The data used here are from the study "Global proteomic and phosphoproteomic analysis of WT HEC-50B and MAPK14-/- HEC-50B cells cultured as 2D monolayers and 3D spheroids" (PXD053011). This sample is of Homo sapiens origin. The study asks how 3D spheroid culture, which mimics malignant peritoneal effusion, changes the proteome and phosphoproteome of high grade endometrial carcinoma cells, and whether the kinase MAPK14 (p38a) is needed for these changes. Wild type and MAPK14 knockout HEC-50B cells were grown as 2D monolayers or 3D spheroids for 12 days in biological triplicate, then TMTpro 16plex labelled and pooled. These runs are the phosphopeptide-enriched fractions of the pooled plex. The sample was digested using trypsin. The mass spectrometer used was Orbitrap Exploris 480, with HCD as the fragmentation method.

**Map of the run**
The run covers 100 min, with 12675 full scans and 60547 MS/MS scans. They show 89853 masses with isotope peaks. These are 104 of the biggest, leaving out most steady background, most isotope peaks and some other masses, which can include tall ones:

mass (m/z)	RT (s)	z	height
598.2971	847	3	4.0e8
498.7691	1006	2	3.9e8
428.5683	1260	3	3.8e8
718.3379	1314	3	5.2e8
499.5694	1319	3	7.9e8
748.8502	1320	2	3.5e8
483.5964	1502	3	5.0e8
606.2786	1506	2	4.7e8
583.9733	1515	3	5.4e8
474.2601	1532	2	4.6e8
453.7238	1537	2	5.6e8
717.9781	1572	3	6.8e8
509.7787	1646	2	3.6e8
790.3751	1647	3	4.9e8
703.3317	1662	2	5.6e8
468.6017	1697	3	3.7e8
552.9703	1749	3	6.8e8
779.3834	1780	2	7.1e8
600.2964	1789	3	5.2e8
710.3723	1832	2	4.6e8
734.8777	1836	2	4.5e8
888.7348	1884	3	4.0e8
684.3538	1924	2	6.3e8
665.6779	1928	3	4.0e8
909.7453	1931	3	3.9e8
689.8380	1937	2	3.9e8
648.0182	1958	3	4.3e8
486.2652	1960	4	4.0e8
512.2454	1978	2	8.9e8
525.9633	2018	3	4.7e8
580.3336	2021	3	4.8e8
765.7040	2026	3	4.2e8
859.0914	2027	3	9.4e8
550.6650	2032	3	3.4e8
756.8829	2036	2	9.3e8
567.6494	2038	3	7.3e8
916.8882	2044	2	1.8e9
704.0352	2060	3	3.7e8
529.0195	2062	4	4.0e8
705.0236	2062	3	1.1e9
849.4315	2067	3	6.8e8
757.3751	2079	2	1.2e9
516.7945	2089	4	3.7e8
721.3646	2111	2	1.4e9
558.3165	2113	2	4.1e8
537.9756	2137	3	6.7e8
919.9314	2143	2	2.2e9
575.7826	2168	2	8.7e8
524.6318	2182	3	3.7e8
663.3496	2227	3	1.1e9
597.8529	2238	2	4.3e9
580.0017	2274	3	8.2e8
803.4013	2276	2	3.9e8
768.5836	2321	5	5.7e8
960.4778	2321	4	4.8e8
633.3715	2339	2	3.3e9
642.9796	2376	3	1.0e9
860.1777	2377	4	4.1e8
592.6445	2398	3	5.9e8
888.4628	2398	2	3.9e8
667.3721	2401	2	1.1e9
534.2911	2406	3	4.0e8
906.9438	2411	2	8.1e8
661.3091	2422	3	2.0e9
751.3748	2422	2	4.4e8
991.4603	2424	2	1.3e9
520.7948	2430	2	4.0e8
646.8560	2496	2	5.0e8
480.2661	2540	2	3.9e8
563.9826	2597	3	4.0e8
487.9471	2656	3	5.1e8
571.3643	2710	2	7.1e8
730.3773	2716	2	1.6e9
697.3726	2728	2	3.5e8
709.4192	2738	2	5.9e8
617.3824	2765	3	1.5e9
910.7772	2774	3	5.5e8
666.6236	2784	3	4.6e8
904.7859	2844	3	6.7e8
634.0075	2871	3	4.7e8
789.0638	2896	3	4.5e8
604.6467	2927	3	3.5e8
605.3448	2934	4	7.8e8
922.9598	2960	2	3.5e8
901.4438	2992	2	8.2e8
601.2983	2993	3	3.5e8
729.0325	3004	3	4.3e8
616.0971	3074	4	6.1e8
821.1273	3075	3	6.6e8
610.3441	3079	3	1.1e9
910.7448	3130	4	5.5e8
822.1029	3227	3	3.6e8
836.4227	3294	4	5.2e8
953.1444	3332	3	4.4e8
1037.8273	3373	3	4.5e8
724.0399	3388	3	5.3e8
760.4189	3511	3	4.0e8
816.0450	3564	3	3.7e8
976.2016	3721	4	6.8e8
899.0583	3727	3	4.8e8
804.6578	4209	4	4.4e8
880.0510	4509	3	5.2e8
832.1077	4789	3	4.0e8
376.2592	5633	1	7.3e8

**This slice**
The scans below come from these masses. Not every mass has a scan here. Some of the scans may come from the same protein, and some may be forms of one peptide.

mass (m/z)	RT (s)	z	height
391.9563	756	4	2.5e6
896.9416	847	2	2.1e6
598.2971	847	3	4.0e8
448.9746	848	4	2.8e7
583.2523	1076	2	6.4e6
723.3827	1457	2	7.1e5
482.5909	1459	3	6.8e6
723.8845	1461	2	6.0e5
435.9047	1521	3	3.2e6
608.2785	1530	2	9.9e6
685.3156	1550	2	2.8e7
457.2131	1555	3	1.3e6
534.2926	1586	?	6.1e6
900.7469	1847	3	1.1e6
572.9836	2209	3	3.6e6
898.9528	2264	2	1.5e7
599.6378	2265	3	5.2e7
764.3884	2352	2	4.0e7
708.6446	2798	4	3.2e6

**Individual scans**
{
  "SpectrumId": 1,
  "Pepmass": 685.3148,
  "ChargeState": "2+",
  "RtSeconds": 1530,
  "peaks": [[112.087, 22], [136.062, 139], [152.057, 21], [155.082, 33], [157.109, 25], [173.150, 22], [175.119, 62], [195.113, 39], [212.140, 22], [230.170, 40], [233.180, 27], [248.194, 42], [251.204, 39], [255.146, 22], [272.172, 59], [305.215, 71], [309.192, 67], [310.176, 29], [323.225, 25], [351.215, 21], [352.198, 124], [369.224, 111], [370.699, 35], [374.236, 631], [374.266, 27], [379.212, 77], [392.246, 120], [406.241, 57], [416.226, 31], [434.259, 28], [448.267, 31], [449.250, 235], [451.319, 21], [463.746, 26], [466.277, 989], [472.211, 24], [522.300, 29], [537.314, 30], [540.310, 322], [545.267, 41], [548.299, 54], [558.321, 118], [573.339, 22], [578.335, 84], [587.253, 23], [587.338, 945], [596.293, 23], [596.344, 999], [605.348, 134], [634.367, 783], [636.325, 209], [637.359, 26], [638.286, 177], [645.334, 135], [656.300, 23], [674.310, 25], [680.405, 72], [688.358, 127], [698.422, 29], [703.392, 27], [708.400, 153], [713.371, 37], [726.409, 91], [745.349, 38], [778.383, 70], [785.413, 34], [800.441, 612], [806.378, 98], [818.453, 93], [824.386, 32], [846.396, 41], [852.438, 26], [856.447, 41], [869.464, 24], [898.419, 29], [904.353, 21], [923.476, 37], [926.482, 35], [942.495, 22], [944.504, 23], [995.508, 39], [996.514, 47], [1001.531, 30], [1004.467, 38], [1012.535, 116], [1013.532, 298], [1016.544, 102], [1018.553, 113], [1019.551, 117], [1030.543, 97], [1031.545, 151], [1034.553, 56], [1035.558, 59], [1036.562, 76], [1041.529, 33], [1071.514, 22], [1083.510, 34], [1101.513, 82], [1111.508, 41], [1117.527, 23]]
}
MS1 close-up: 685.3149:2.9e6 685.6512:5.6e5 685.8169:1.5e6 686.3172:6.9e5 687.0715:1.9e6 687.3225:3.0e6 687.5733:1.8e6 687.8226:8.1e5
Fragment matches: 112.087 imm. R-17; 157.109 y1-18; 175.119 y1; 255.146 y2-17; 272.172 y2; 305.215 intact tag; 351.215 y3-18; 352.198 y3-17; 369.224 y3; 448.267 y4-18; 449.250 y4-17; 466.277 y4; 472.211 b1; 537.314 y5; 634.367 y6; 636.325 precursor-98^2; 638.286 b3-98; 703.392 y7-98; 800.441 y8-98; 806.378 b5-98; 898.419 y8; 904.353 b5
Potential peptides: {"[TMTpro]-S[Phospho]PS[Phospho]PAPPPR": 0.99}

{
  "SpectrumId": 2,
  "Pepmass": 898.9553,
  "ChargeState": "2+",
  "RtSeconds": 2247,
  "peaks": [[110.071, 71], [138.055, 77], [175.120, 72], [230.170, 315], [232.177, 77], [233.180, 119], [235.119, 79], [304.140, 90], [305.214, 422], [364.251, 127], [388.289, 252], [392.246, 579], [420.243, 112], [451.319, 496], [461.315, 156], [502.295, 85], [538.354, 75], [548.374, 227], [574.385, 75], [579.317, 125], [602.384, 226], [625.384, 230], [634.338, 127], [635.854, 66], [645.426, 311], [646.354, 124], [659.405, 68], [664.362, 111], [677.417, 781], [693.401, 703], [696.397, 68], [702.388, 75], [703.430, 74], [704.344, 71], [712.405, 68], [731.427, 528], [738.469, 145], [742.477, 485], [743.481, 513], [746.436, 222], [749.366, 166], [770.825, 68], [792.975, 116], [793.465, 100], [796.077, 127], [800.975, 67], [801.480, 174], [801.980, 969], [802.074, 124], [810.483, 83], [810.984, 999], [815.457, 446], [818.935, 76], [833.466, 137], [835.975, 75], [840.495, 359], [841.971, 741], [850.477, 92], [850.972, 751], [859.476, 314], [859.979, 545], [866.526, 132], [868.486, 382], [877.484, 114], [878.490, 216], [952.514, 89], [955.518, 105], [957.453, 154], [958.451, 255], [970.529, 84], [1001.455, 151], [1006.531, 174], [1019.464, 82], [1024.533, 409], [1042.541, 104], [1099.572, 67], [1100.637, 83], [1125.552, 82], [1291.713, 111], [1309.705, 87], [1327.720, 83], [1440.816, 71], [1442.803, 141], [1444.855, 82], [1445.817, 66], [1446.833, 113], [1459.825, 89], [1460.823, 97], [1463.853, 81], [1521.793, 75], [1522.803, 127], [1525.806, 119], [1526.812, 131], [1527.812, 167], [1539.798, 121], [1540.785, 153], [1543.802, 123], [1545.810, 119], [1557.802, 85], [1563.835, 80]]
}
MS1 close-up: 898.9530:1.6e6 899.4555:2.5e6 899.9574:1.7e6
Fragment matches: 305.214 intact tag; 451.319 y1; 461.315 b1; 548.374 y2; 645.426 y3; 693.401 b3-98; 742.477 y4; 957.453 b5-98; 1006.531 y6
Potential peptides: {"[TMTpro]-RYS[Phospho]PS[Phospho]PPPK[TMTpro]": 0.85, "something unlisted": 0.15}

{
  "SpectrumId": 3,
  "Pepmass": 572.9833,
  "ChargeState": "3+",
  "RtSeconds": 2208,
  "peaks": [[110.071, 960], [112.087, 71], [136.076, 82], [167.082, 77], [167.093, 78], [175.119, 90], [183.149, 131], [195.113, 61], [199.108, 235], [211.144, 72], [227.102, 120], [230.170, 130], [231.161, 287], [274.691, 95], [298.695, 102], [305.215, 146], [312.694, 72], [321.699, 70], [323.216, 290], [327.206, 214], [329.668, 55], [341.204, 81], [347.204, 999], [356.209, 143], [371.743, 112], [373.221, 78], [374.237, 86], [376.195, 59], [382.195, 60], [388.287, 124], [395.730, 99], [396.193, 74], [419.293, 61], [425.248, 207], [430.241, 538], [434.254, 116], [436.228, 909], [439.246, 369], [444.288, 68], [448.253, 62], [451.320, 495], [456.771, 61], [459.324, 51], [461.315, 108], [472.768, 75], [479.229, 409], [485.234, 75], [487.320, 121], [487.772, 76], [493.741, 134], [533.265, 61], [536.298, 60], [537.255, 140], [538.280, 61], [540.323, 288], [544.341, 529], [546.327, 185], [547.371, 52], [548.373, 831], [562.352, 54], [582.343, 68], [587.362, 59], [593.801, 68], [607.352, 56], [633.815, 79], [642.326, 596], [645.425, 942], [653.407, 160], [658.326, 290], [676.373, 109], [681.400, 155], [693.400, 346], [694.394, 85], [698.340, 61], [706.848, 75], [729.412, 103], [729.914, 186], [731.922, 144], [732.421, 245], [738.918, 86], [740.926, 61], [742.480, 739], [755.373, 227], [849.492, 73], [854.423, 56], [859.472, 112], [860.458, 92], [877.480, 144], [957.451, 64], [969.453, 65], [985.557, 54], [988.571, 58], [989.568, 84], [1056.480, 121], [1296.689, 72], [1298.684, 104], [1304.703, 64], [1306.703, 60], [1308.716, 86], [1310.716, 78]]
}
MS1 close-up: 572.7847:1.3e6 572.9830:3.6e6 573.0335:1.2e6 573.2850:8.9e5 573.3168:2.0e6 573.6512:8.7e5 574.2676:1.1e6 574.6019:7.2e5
Relative to scan 2, this peptide measures about 79.97 Da lighter. Recurring here: scan 2's b1, y1, y2, y3 and y4.
Fragment matches: 112.087 imm. R-17; 136.076 imm. Y; 195.113 int(PP); 231.161 b1^2; 274.691 y2^2; 305.215 intact tag; 312.694 b2^2; 323.216 y3^2; 347.204 b3-98^2; 371.743 y4^2; 395.730 b4-98^2; 396.193 b3^2; 439.246 b5-98^2; 451.320 y1; 461.315 b1; 479.229 b5-18^2; 487.772 b6-98^2; 536.298 b7-98^2; 538.280 y7-18^2; 540.323 precursor-98^3; 548.373 y2; 607.352 b2-17; 633.815 b8^2; 645.425 y3; 693.400 b3-98; 742.480 y4; 877.480 b5-98; 957.451 b5-18
Potential peptides: {"[TMTpro]-RYS[Phospho]PSPPPK[TMTpro]": 0.99}

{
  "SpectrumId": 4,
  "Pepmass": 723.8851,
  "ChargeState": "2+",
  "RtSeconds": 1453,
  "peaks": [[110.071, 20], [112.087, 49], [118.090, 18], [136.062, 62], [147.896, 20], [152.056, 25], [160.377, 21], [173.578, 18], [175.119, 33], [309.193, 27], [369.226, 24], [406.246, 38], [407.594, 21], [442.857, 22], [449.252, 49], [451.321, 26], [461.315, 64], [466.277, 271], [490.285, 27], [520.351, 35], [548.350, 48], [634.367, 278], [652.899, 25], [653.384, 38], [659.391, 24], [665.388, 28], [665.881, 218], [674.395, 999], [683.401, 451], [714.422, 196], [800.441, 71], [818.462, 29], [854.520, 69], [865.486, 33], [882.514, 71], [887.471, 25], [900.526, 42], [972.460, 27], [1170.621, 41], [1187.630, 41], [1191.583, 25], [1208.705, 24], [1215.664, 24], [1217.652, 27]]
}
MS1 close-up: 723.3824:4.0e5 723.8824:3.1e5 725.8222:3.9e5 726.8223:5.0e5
Fragment matches: 112.087 imm. R-17; 175.119 y1; 369.226 y3; 449.252 y4-17; 461.315 b1; 466.277 y4; 490.285 b7-98^2; 520.351 a2; 548.350 b2; 634.367 y6; 674.395 precursor-98^2; 714.422 b4-98; 800.441 y8-98; 882.514 b6-98; 887.471 y9-98
Potential peptides: {"[TMTpro]-RSPS[Phospho]PAPPPR as its M+1 isotope": 0.95}

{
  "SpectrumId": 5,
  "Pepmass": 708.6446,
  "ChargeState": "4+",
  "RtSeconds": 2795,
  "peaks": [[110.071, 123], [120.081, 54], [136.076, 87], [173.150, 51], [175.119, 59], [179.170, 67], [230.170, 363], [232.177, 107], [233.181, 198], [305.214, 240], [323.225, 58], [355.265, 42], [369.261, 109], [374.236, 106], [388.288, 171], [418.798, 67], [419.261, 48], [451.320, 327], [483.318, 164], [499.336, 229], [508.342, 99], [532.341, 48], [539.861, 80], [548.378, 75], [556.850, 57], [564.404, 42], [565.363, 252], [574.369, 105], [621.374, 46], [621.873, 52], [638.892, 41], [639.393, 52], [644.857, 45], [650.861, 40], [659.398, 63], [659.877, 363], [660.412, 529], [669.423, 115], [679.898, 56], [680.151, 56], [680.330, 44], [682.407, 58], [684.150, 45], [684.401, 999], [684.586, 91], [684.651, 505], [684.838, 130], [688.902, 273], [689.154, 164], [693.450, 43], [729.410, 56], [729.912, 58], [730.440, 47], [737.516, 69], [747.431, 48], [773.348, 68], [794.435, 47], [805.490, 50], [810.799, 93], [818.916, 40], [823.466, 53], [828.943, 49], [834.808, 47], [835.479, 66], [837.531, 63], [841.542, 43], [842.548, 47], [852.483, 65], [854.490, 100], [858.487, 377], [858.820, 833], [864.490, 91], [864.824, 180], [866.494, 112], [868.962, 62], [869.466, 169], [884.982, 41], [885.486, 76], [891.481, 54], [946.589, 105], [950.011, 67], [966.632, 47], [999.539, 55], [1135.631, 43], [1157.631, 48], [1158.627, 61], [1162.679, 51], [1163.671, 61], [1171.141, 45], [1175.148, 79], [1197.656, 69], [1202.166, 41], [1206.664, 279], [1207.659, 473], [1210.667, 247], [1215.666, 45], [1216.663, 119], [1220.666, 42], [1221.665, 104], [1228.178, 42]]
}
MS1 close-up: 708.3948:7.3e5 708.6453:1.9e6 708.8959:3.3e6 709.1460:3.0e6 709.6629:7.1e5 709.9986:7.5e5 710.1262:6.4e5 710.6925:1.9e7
Fragment matches: 305.214 intact tag; 369.261 b1^2; 418.798 b2^2; 451.320 y1; 483.318 b3^2; 499.336 y4^2; 508.342 y2; 539.861 b4^2; 556.850 y5^2; 565.363 y3; 574.369 b5-98^2; 621.374 y6^2; 621.873 y6^2 iso1; 638.892 b6-98^2; 639.393 b6-98^2 iso1; 682.407 b7-98^2; 684.150 precursor-98^4; 729.410 y8^2; 729.912 y8^2 iso1; 737.516 b1; 868.962 b10-98^2; 884.982 y11-98^2; 885.486 y11-98^2 iso1
Potential peptides: {"[TMTpro]-K[TMTpro]VELS[Phospho]ESEEDK[TMTpro]GGK[TMTpro]": 0.99}

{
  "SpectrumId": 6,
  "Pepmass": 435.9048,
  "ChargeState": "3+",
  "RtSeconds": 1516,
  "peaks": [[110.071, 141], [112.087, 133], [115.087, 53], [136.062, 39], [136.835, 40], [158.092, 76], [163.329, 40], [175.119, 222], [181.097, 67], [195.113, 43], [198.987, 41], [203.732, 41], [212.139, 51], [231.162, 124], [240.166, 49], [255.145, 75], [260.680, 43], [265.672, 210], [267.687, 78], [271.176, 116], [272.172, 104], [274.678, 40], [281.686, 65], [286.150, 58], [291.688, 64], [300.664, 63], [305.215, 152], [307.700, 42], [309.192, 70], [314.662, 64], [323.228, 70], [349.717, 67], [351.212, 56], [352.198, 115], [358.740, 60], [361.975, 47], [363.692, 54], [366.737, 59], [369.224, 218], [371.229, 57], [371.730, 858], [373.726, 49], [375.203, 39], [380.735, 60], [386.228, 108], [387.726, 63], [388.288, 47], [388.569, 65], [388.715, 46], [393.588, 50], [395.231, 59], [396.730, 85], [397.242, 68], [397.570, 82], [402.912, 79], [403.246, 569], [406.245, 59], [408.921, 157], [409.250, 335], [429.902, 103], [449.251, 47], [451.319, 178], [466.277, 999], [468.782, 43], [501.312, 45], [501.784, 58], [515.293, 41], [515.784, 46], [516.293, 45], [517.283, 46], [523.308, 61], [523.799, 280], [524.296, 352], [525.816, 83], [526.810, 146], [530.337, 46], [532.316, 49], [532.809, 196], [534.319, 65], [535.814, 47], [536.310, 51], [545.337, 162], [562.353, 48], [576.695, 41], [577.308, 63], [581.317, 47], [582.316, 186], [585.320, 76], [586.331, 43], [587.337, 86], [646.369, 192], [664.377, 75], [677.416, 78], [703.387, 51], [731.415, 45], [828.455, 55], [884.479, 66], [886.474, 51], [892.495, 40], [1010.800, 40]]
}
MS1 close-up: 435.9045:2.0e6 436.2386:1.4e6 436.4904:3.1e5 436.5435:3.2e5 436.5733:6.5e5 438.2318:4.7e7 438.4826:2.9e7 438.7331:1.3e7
Fragment matches: 112.087 imm. R-17; 158.092 y1-17; 175.119 y1; 231.162 b1^2; 255.145 y2-17; 272.172 y2; 281.686 b2^2; 305.215 intact tag; 351.212 y3-18; 352.198 y3-17; 369.224 y3; 371.730 b4-98^2; 403.246 precursor-98^3; 429.902 precursor-18^3; 449.251 y4-17; 466.277 y4; 468.782 b6-98^2; 545.337 b2-17; 646.369 y6-98
Potential peptides: {"[TMTpro]-RTPT[Phospho]PPPR": 0.99}

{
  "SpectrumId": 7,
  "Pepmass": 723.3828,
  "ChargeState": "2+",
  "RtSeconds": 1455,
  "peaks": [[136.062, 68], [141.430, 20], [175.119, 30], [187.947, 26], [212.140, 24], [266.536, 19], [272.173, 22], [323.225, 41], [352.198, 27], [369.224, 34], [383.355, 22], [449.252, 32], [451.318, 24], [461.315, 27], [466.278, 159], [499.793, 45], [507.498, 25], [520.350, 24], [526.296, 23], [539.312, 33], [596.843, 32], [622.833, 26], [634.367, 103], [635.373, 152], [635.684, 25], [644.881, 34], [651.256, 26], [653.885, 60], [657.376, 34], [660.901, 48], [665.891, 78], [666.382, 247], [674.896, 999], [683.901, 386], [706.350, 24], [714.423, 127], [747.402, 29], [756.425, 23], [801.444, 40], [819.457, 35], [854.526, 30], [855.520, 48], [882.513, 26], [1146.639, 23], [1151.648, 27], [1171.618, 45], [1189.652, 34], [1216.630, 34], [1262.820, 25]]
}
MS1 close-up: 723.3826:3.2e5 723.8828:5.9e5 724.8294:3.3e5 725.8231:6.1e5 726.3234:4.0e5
Compared with scan 1, this peptide measures about 76.14 Da heavier. Shared peaks include scan 1's y1, y2, y3, y4 and y6.
Fragment matches: 175.119 y1; 272.173 y2; 352.198 y3-17; 369.224 y3; 449.252 y4-17; 461.315 b1; 466.278 y4; 634.367 y6; 714.423 b4-98; 882.513 b6-98
Potential peptides: {"[TMTpro]-RS[Phospho]PSPAPPPR": 0.85, "[TMTpro]-RSPS[Phospho]PAPPPR": 0.15}
The doubt is over which residue is modified.

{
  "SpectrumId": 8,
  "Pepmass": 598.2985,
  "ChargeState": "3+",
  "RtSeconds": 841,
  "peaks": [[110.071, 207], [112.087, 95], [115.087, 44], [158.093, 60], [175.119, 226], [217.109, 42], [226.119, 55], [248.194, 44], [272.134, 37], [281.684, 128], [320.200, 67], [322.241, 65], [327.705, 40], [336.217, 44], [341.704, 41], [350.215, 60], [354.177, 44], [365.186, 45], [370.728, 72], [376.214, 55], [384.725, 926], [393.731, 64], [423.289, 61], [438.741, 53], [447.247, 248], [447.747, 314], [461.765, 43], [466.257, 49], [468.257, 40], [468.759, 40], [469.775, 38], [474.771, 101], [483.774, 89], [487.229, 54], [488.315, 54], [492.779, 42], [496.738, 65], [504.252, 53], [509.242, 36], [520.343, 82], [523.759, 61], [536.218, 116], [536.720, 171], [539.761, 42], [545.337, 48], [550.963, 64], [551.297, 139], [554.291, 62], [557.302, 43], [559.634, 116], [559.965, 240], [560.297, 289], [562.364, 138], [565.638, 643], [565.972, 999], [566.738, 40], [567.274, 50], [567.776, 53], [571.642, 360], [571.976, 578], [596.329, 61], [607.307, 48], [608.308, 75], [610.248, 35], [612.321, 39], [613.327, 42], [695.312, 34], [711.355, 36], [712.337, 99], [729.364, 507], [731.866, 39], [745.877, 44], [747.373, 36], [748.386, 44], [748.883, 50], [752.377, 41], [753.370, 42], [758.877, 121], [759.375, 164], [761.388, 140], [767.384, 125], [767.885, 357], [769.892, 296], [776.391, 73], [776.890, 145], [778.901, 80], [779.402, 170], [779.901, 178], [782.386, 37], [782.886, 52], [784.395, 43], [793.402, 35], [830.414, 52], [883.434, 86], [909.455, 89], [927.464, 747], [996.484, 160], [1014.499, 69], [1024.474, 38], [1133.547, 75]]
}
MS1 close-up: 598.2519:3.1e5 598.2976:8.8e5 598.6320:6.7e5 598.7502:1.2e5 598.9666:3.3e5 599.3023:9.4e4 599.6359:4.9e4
Fragment matches: 110.071 imm. H; 112.087 imm. R-17; 158.093 y1-17; 175.119 y1; 272.134 y2-17; 281.684 b2^2; 341.704 b3-17^2; 350.215 b3^2; 354.177 int(PQQ); 365.186 y6^2; 384.725 b4-98^2; 483.774 b6-98^2; 487.229 y4-17; 504.252 y4; 523.759 b6-18^2; 545.337 b2-17; 562.364 b2; 565.638 precursor-98^3; 565.972 precursor-98^3 iso1; 567.274 y10-98^2; 567.776 y10-98^2 iso1; 596.329 b8-98^2; 711.355 y6-18; 712.337 y6-17; 729.364 y6; 830.414 y7; 909.455 y8-18; 927.464 y8; 996.484 y9-98; 1133.547 y10-98
Potential peptides: {"[TMTpro]-TRHS[Phospho]PTPQQSNR": 0.99}

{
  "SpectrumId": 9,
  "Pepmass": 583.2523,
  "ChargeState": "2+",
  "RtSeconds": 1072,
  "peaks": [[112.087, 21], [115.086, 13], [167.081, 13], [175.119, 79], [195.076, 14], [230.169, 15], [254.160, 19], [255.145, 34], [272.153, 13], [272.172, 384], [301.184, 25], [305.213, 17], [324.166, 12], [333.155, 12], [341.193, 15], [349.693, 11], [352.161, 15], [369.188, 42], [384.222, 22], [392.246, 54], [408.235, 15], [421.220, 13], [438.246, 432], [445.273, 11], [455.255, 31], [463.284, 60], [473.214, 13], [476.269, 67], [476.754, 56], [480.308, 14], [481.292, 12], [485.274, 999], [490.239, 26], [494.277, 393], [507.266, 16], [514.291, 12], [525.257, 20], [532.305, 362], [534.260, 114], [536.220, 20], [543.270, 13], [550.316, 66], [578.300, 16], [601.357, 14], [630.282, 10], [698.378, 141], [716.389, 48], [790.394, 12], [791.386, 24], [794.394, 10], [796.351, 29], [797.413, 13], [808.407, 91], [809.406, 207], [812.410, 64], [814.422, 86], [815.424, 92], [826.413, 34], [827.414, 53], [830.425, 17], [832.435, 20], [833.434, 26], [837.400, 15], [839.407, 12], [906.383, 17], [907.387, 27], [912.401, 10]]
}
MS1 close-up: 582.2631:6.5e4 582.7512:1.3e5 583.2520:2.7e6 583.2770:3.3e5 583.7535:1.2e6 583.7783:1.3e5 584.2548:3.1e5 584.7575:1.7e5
Fragment matches: 112.087 imm. R-17; 175.119 y1; 254.160 y2-18; 255.145 y2-17; 272.172 y2; 305.213 intact tag; 341.193 y3-98; 392.246 b1; 438.246 y4-98; 445.273 b2-18; 463.284 b2; 532.305 b3-98; 534.260 precursor-98^2; 536.220 y4; 630.282 b3; 796.351 b5-98
Potential peptides: {"[TMTpro]-SAS[Phospho]PS[Phospho]PR": 0.99}

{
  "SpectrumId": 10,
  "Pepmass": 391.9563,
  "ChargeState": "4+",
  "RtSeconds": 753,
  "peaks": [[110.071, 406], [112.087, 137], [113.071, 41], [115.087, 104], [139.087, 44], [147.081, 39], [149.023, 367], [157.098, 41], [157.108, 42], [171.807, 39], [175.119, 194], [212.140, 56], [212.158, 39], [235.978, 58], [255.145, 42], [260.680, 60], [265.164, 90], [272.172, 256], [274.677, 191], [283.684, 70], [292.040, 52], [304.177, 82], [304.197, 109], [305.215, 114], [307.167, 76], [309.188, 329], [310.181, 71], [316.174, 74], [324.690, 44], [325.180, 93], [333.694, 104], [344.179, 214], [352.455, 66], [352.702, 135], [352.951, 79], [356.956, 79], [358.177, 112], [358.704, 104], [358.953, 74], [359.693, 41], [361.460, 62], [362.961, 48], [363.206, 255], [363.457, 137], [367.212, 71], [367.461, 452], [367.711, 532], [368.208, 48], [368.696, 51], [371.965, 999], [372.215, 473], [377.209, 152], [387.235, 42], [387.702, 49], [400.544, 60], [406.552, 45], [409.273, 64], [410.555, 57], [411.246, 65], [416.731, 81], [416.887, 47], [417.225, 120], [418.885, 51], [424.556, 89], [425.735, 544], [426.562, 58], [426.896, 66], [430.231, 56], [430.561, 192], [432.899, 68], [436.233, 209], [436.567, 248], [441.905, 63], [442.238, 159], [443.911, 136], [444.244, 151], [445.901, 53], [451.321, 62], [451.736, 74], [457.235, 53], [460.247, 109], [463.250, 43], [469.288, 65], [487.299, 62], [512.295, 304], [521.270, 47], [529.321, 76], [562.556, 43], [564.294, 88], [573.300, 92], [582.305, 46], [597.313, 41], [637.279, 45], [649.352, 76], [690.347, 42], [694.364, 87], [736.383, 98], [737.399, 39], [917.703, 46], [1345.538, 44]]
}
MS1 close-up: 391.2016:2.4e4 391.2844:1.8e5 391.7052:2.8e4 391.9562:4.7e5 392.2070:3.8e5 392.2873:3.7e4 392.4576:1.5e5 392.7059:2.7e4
Fragment matches: 110.071 imm. H; 112.087 imm. R-17; 157.108 y1-18; 175.119 y1; 255.145 y2-17; 265.164 y4^2; 272.172 y2; 274.677 b2^2; 305.215 intact tag; 309.188 b3-98^2; 324.690 y5-18^2; 325.180 y5-17^2; 333.694 y5^2; 358.177 b3^2; 367.461 precursor-98^4; 367.711 precursor-98^4 iso1; 368.208 y6-18^2; 368.696 y6-17^2; 377.209 y6^2; 387.702 precursor-17^4; 411.246 y3-17; 416.731 y7-18^2; 417.225 y7-17^2; 425.735 y7^2; 460.247 y8-98^2; 512.295 y4-17; 529.321 y4; 649.352 y5-17; 736.383 y6-17
Potential peptides: {"[TMTpro]-SRS[Phospho]PSHTRPR": 0.99}

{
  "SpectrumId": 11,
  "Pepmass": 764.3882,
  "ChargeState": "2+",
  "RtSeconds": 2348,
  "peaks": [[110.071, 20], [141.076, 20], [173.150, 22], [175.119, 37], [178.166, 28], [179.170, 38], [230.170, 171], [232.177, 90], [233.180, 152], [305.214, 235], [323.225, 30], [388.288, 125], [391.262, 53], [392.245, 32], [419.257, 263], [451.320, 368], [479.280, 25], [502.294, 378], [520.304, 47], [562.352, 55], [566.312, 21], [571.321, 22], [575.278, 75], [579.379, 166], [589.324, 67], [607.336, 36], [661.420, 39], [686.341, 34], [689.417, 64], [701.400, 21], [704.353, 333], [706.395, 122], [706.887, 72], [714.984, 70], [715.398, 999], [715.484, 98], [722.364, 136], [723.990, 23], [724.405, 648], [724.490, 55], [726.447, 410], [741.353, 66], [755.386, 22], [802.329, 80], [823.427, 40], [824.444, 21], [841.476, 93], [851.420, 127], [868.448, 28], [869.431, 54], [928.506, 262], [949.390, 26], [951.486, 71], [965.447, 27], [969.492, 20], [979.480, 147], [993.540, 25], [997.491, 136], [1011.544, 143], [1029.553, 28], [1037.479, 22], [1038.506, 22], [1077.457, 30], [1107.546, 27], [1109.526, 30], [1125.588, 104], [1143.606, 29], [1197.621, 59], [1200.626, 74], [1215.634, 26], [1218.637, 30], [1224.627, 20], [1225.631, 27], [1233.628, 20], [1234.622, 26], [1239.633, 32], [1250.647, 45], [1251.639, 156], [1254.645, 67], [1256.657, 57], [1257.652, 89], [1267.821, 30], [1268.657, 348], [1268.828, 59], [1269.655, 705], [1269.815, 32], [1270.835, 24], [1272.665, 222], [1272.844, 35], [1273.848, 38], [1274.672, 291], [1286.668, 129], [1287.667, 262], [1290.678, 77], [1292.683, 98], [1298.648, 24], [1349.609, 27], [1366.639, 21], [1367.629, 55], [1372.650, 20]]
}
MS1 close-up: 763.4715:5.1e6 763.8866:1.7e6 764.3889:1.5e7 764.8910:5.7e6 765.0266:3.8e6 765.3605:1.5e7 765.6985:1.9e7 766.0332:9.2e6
Fragment matches: 305.214 intact tag; 391.262 a1; 419.257 b1; 451.320 y1; 502.294 b2-98; 562.352 y2-17; 579.379 y2; 589.324 b3-98; 704.353 b4-98; 715.398 precursor-98^2; 726.447 y3; 755.386 precursor-18^2; 802.329 b4; 824.444 y4-17; 841.476 y4; 851.420 b5-98; 928.506 y5; 949.390 b5; 979.480 b6-98; 1011.544 y6-98; 1077.457 b6; 1109.526 y6
Potential peptides: {"[TMTpro]-NT[Phospho]SDFQK[TMTpro]": 0.65, "[TMTpro]-NTS[Phospho]DFQK[TMTpro]": 0.35}
The doubt is over which residue is modified.

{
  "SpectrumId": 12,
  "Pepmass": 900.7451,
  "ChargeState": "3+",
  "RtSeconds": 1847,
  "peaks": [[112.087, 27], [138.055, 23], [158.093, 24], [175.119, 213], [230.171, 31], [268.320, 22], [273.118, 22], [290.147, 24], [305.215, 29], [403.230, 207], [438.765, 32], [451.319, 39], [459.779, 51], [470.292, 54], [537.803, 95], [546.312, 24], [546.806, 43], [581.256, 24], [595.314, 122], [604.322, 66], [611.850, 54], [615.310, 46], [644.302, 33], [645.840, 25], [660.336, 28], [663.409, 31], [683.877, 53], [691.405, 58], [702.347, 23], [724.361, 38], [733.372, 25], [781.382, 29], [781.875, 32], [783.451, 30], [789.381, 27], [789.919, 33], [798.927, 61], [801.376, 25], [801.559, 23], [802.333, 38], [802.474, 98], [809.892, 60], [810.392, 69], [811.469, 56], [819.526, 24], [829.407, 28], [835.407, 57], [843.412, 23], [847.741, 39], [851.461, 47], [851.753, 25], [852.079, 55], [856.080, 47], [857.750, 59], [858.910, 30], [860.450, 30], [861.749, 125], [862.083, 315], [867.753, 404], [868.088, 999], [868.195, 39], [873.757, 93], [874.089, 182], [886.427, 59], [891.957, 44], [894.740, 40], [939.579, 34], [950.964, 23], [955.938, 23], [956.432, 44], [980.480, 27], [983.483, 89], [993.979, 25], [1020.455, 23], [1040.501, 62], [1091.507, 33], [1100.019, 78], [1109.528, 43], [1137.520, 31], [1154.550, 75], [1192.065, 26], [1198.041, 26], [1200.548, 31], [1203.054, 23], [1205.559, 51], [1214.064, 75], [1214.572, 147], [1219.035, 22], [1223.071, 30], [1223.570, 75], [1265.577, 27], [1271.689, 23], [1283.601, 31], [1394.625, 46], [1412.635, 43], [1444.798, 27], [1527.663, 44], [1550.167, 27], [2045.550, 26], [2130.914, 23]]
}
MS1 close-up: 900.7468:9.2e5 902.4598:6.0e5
Fragment matches: 112.087 imm. R-17; 158.093 y1-17; 175.119 y1; 273.118 y2-17; 290.147 y2; 305.215 intact tag; 403.230 y3; 459.779 b5^2; 537.803 b7-98^2; 581.256 int(PPSSPD); 595.314 b8-98^2; 615.310 y5; 644.302 b8^2; 663.409 a3; 691.405 b3; 702.347 y6; 724.361 b10-98^2; 781.382 b11-98^2; 789.381 y7; 809.892 b12-98^2; 810.392 b12-98^2 iso1; 867.753 precursor-98^3; 868.088 precursor-98^3 iso1; 886.427 y8; 894.740 precursor-17^3; 955.938 b14^2; 956.432 b14^2 iso1; 983.483 y9; 993.979 b16-98^2; 1020.455 y19-98^2; 1040.501 y10; 1091.507 b17^2; 1100.019 b18-98^2; 1137.520 y11-17; 1154.550 y11; 1205.559 b19^2; 1214.064 b20-98^2; 1214.572 b20-98^2 iso1; 1265.577 y12-18; 1283.601 y12; 1394.625 y13-18; 1412.635 y13; 1527.663 y14
Potential peptides: {"[TMTpro]-RTEARSS[Phospho]DEENGPPSSPDLDR as its M+1 isotope": 0.65, "[TMTpro]-RTEARS[Phospho]SDEENGPPSSPDLDR as its M+1 isotope": 0.30}
The doubt is over which residue is modified.

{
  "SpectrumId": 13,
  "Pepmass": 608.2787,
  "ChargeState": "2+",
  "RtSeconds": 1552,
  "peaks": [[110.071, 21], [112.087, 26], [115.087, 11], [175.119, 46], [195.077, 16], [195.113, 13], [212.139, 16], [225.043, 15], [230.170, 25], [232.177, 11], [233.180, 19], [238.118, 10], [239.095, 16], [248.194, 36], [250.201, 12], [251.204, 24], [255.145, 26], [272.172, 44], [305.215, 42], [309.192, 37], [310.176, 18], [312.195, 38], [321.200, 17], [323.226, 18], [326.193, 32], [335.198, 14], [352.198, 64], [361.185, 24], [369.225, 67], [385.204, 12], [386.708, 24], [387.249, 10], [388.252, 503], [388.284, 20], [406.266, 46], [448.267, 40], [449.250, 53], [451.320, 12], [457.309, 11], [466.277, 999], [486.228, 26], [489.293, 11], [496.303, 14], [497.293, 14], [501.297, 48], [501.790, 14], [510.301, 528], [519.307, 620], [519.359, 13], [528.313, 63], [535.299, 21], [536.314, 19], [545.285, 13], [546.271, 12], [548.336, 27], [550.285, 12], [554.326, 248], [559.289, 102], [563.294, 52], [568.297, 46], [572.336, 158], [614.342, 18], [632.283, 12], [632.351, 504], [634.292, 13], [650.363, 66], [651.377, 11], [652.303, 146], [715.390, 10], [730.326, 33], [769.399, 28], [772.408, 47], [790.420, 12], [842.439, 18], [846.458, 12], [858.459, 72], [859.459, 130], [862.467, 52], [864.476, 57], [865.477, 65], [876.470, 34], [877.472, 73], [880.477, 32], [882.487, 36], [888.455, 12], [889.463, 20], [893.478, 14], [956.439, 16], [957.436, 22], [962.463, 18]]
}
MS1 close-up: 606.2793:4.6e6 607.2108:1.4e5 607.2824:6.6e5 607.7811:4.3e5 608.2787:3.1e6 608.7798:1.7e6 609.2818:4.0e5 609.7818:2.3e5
Fragment matches: 112.087 imm. R-17; 175.119 y1; 255.145 y2-17; 272.172 y2; 305.215 intact tag; 352.198 y3-17; 369.225 y3; 448.267 y4-18; 449.250 y4-17; 466.277 y4; 486.228 b1; 535.299 y5-98; 559.289 precursor-98^2; 632.351 y6-98; 652.303 b3-98; 730.326 y6
Potential peptides: {"[TMTpro]-T[Phospho]PS[Phospho]PPPR": 0.99}

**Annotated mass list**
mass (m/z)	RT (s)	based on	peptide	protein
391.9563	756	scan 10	[TMTpro]-SRS[Phospho]PSHTRPR	SRRM1
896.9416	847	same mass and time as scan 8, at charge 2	[TMTpro]-TRHS[Phospho]PTPQQSNR	SRRM1
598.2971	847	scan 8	[TMTpro]-TRHS[Phospho]PTPQQSNR	SRRM1
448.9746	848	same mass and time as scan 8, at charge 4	[TMTpro]-TRHS[Phospho]PTPQQSNR	SRRM1
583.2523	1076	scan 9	[TMTpro]-SAS[Phospho]PS[Phospho]PR	SRRM1 (or a close relative)
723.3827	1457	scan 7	[TMTpro]-RS[Phospho]PSPAPPPR (site uncertain)	SRRM1
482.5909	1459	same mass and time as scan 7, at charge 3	[TMTpro]-RS[Phospho]PSPAPPPR (site uncertain)	SRRM1
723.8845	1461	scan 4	[TMTpro]-RSPS[Phospho]PAPPPR as its M+1 isotope	SRRM1
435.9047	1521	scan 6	[TMTpro]-RTPT[Phospho]PPPR	SRRM1
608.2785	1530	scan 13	[TMTpro]-T[Phospho]PS[Phospho]PPPR	SRRM1
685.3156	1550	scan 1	[TMTpro]-S[Phospho]PS[Phospho]PAPPPR	SRRM1
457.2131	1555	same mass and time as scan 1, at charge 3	[TMTpro]-S[Phospho]PS[Phospho]PAPPPR	SRRM1
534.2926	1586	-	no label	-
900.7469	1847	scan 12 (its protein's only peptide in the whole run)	[TMTpro]-RTEARSS[Phospho]DEENGPPSSPDLDR as its M+1 isotope (site uncertain)	AKT1S1 (rests on one peptide)
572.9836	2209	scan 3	[TMTpro]-RYS[Phospho]PSPPPK[TMTpro]	SRRM1
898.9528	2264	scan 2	[TMTpro]-RYS[Phospho]PS[Phospho]PPPK[TMTpro]	SRRM1
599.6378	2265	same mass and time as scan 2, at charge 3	[TMTpro]-RYS[Phospho]PS[Phospho]PPPK[TMTpro]	SRRM1
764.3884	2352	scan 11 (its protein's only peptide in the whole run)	[TMTpro]-NT[Phospho]SDFQK[TMTpro] (site uncertain)	AKT1S1 (rests on one peptide)
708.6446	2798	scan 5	[TMTpro]-K[TMTpro]VELS[Phospho]ESEEDK[TMTpro]GGK[TMTpro]	SRRM1

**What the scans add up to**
- Scans 1, 2, 3, 4, 5, 6, 7, 8, 9, 10 and 13: 9 peptides of Serine/arginine repetitive matrix protein 1 (SRRM1, Q8IYB3). These scans cover residues 290-299, 411-422, 459-472, 528-534, 559-568, 571-578, 581-587 and 603-611 of its 904 residues. 1 of the peptides could also come from a close relative.
- Scans 11 and 12: 2 peptides of Proline-rich AKT1 substrate 1 (AKT1S1, Q96B36). These scans cover residues 197-217 and 245-251 of its 256 residues.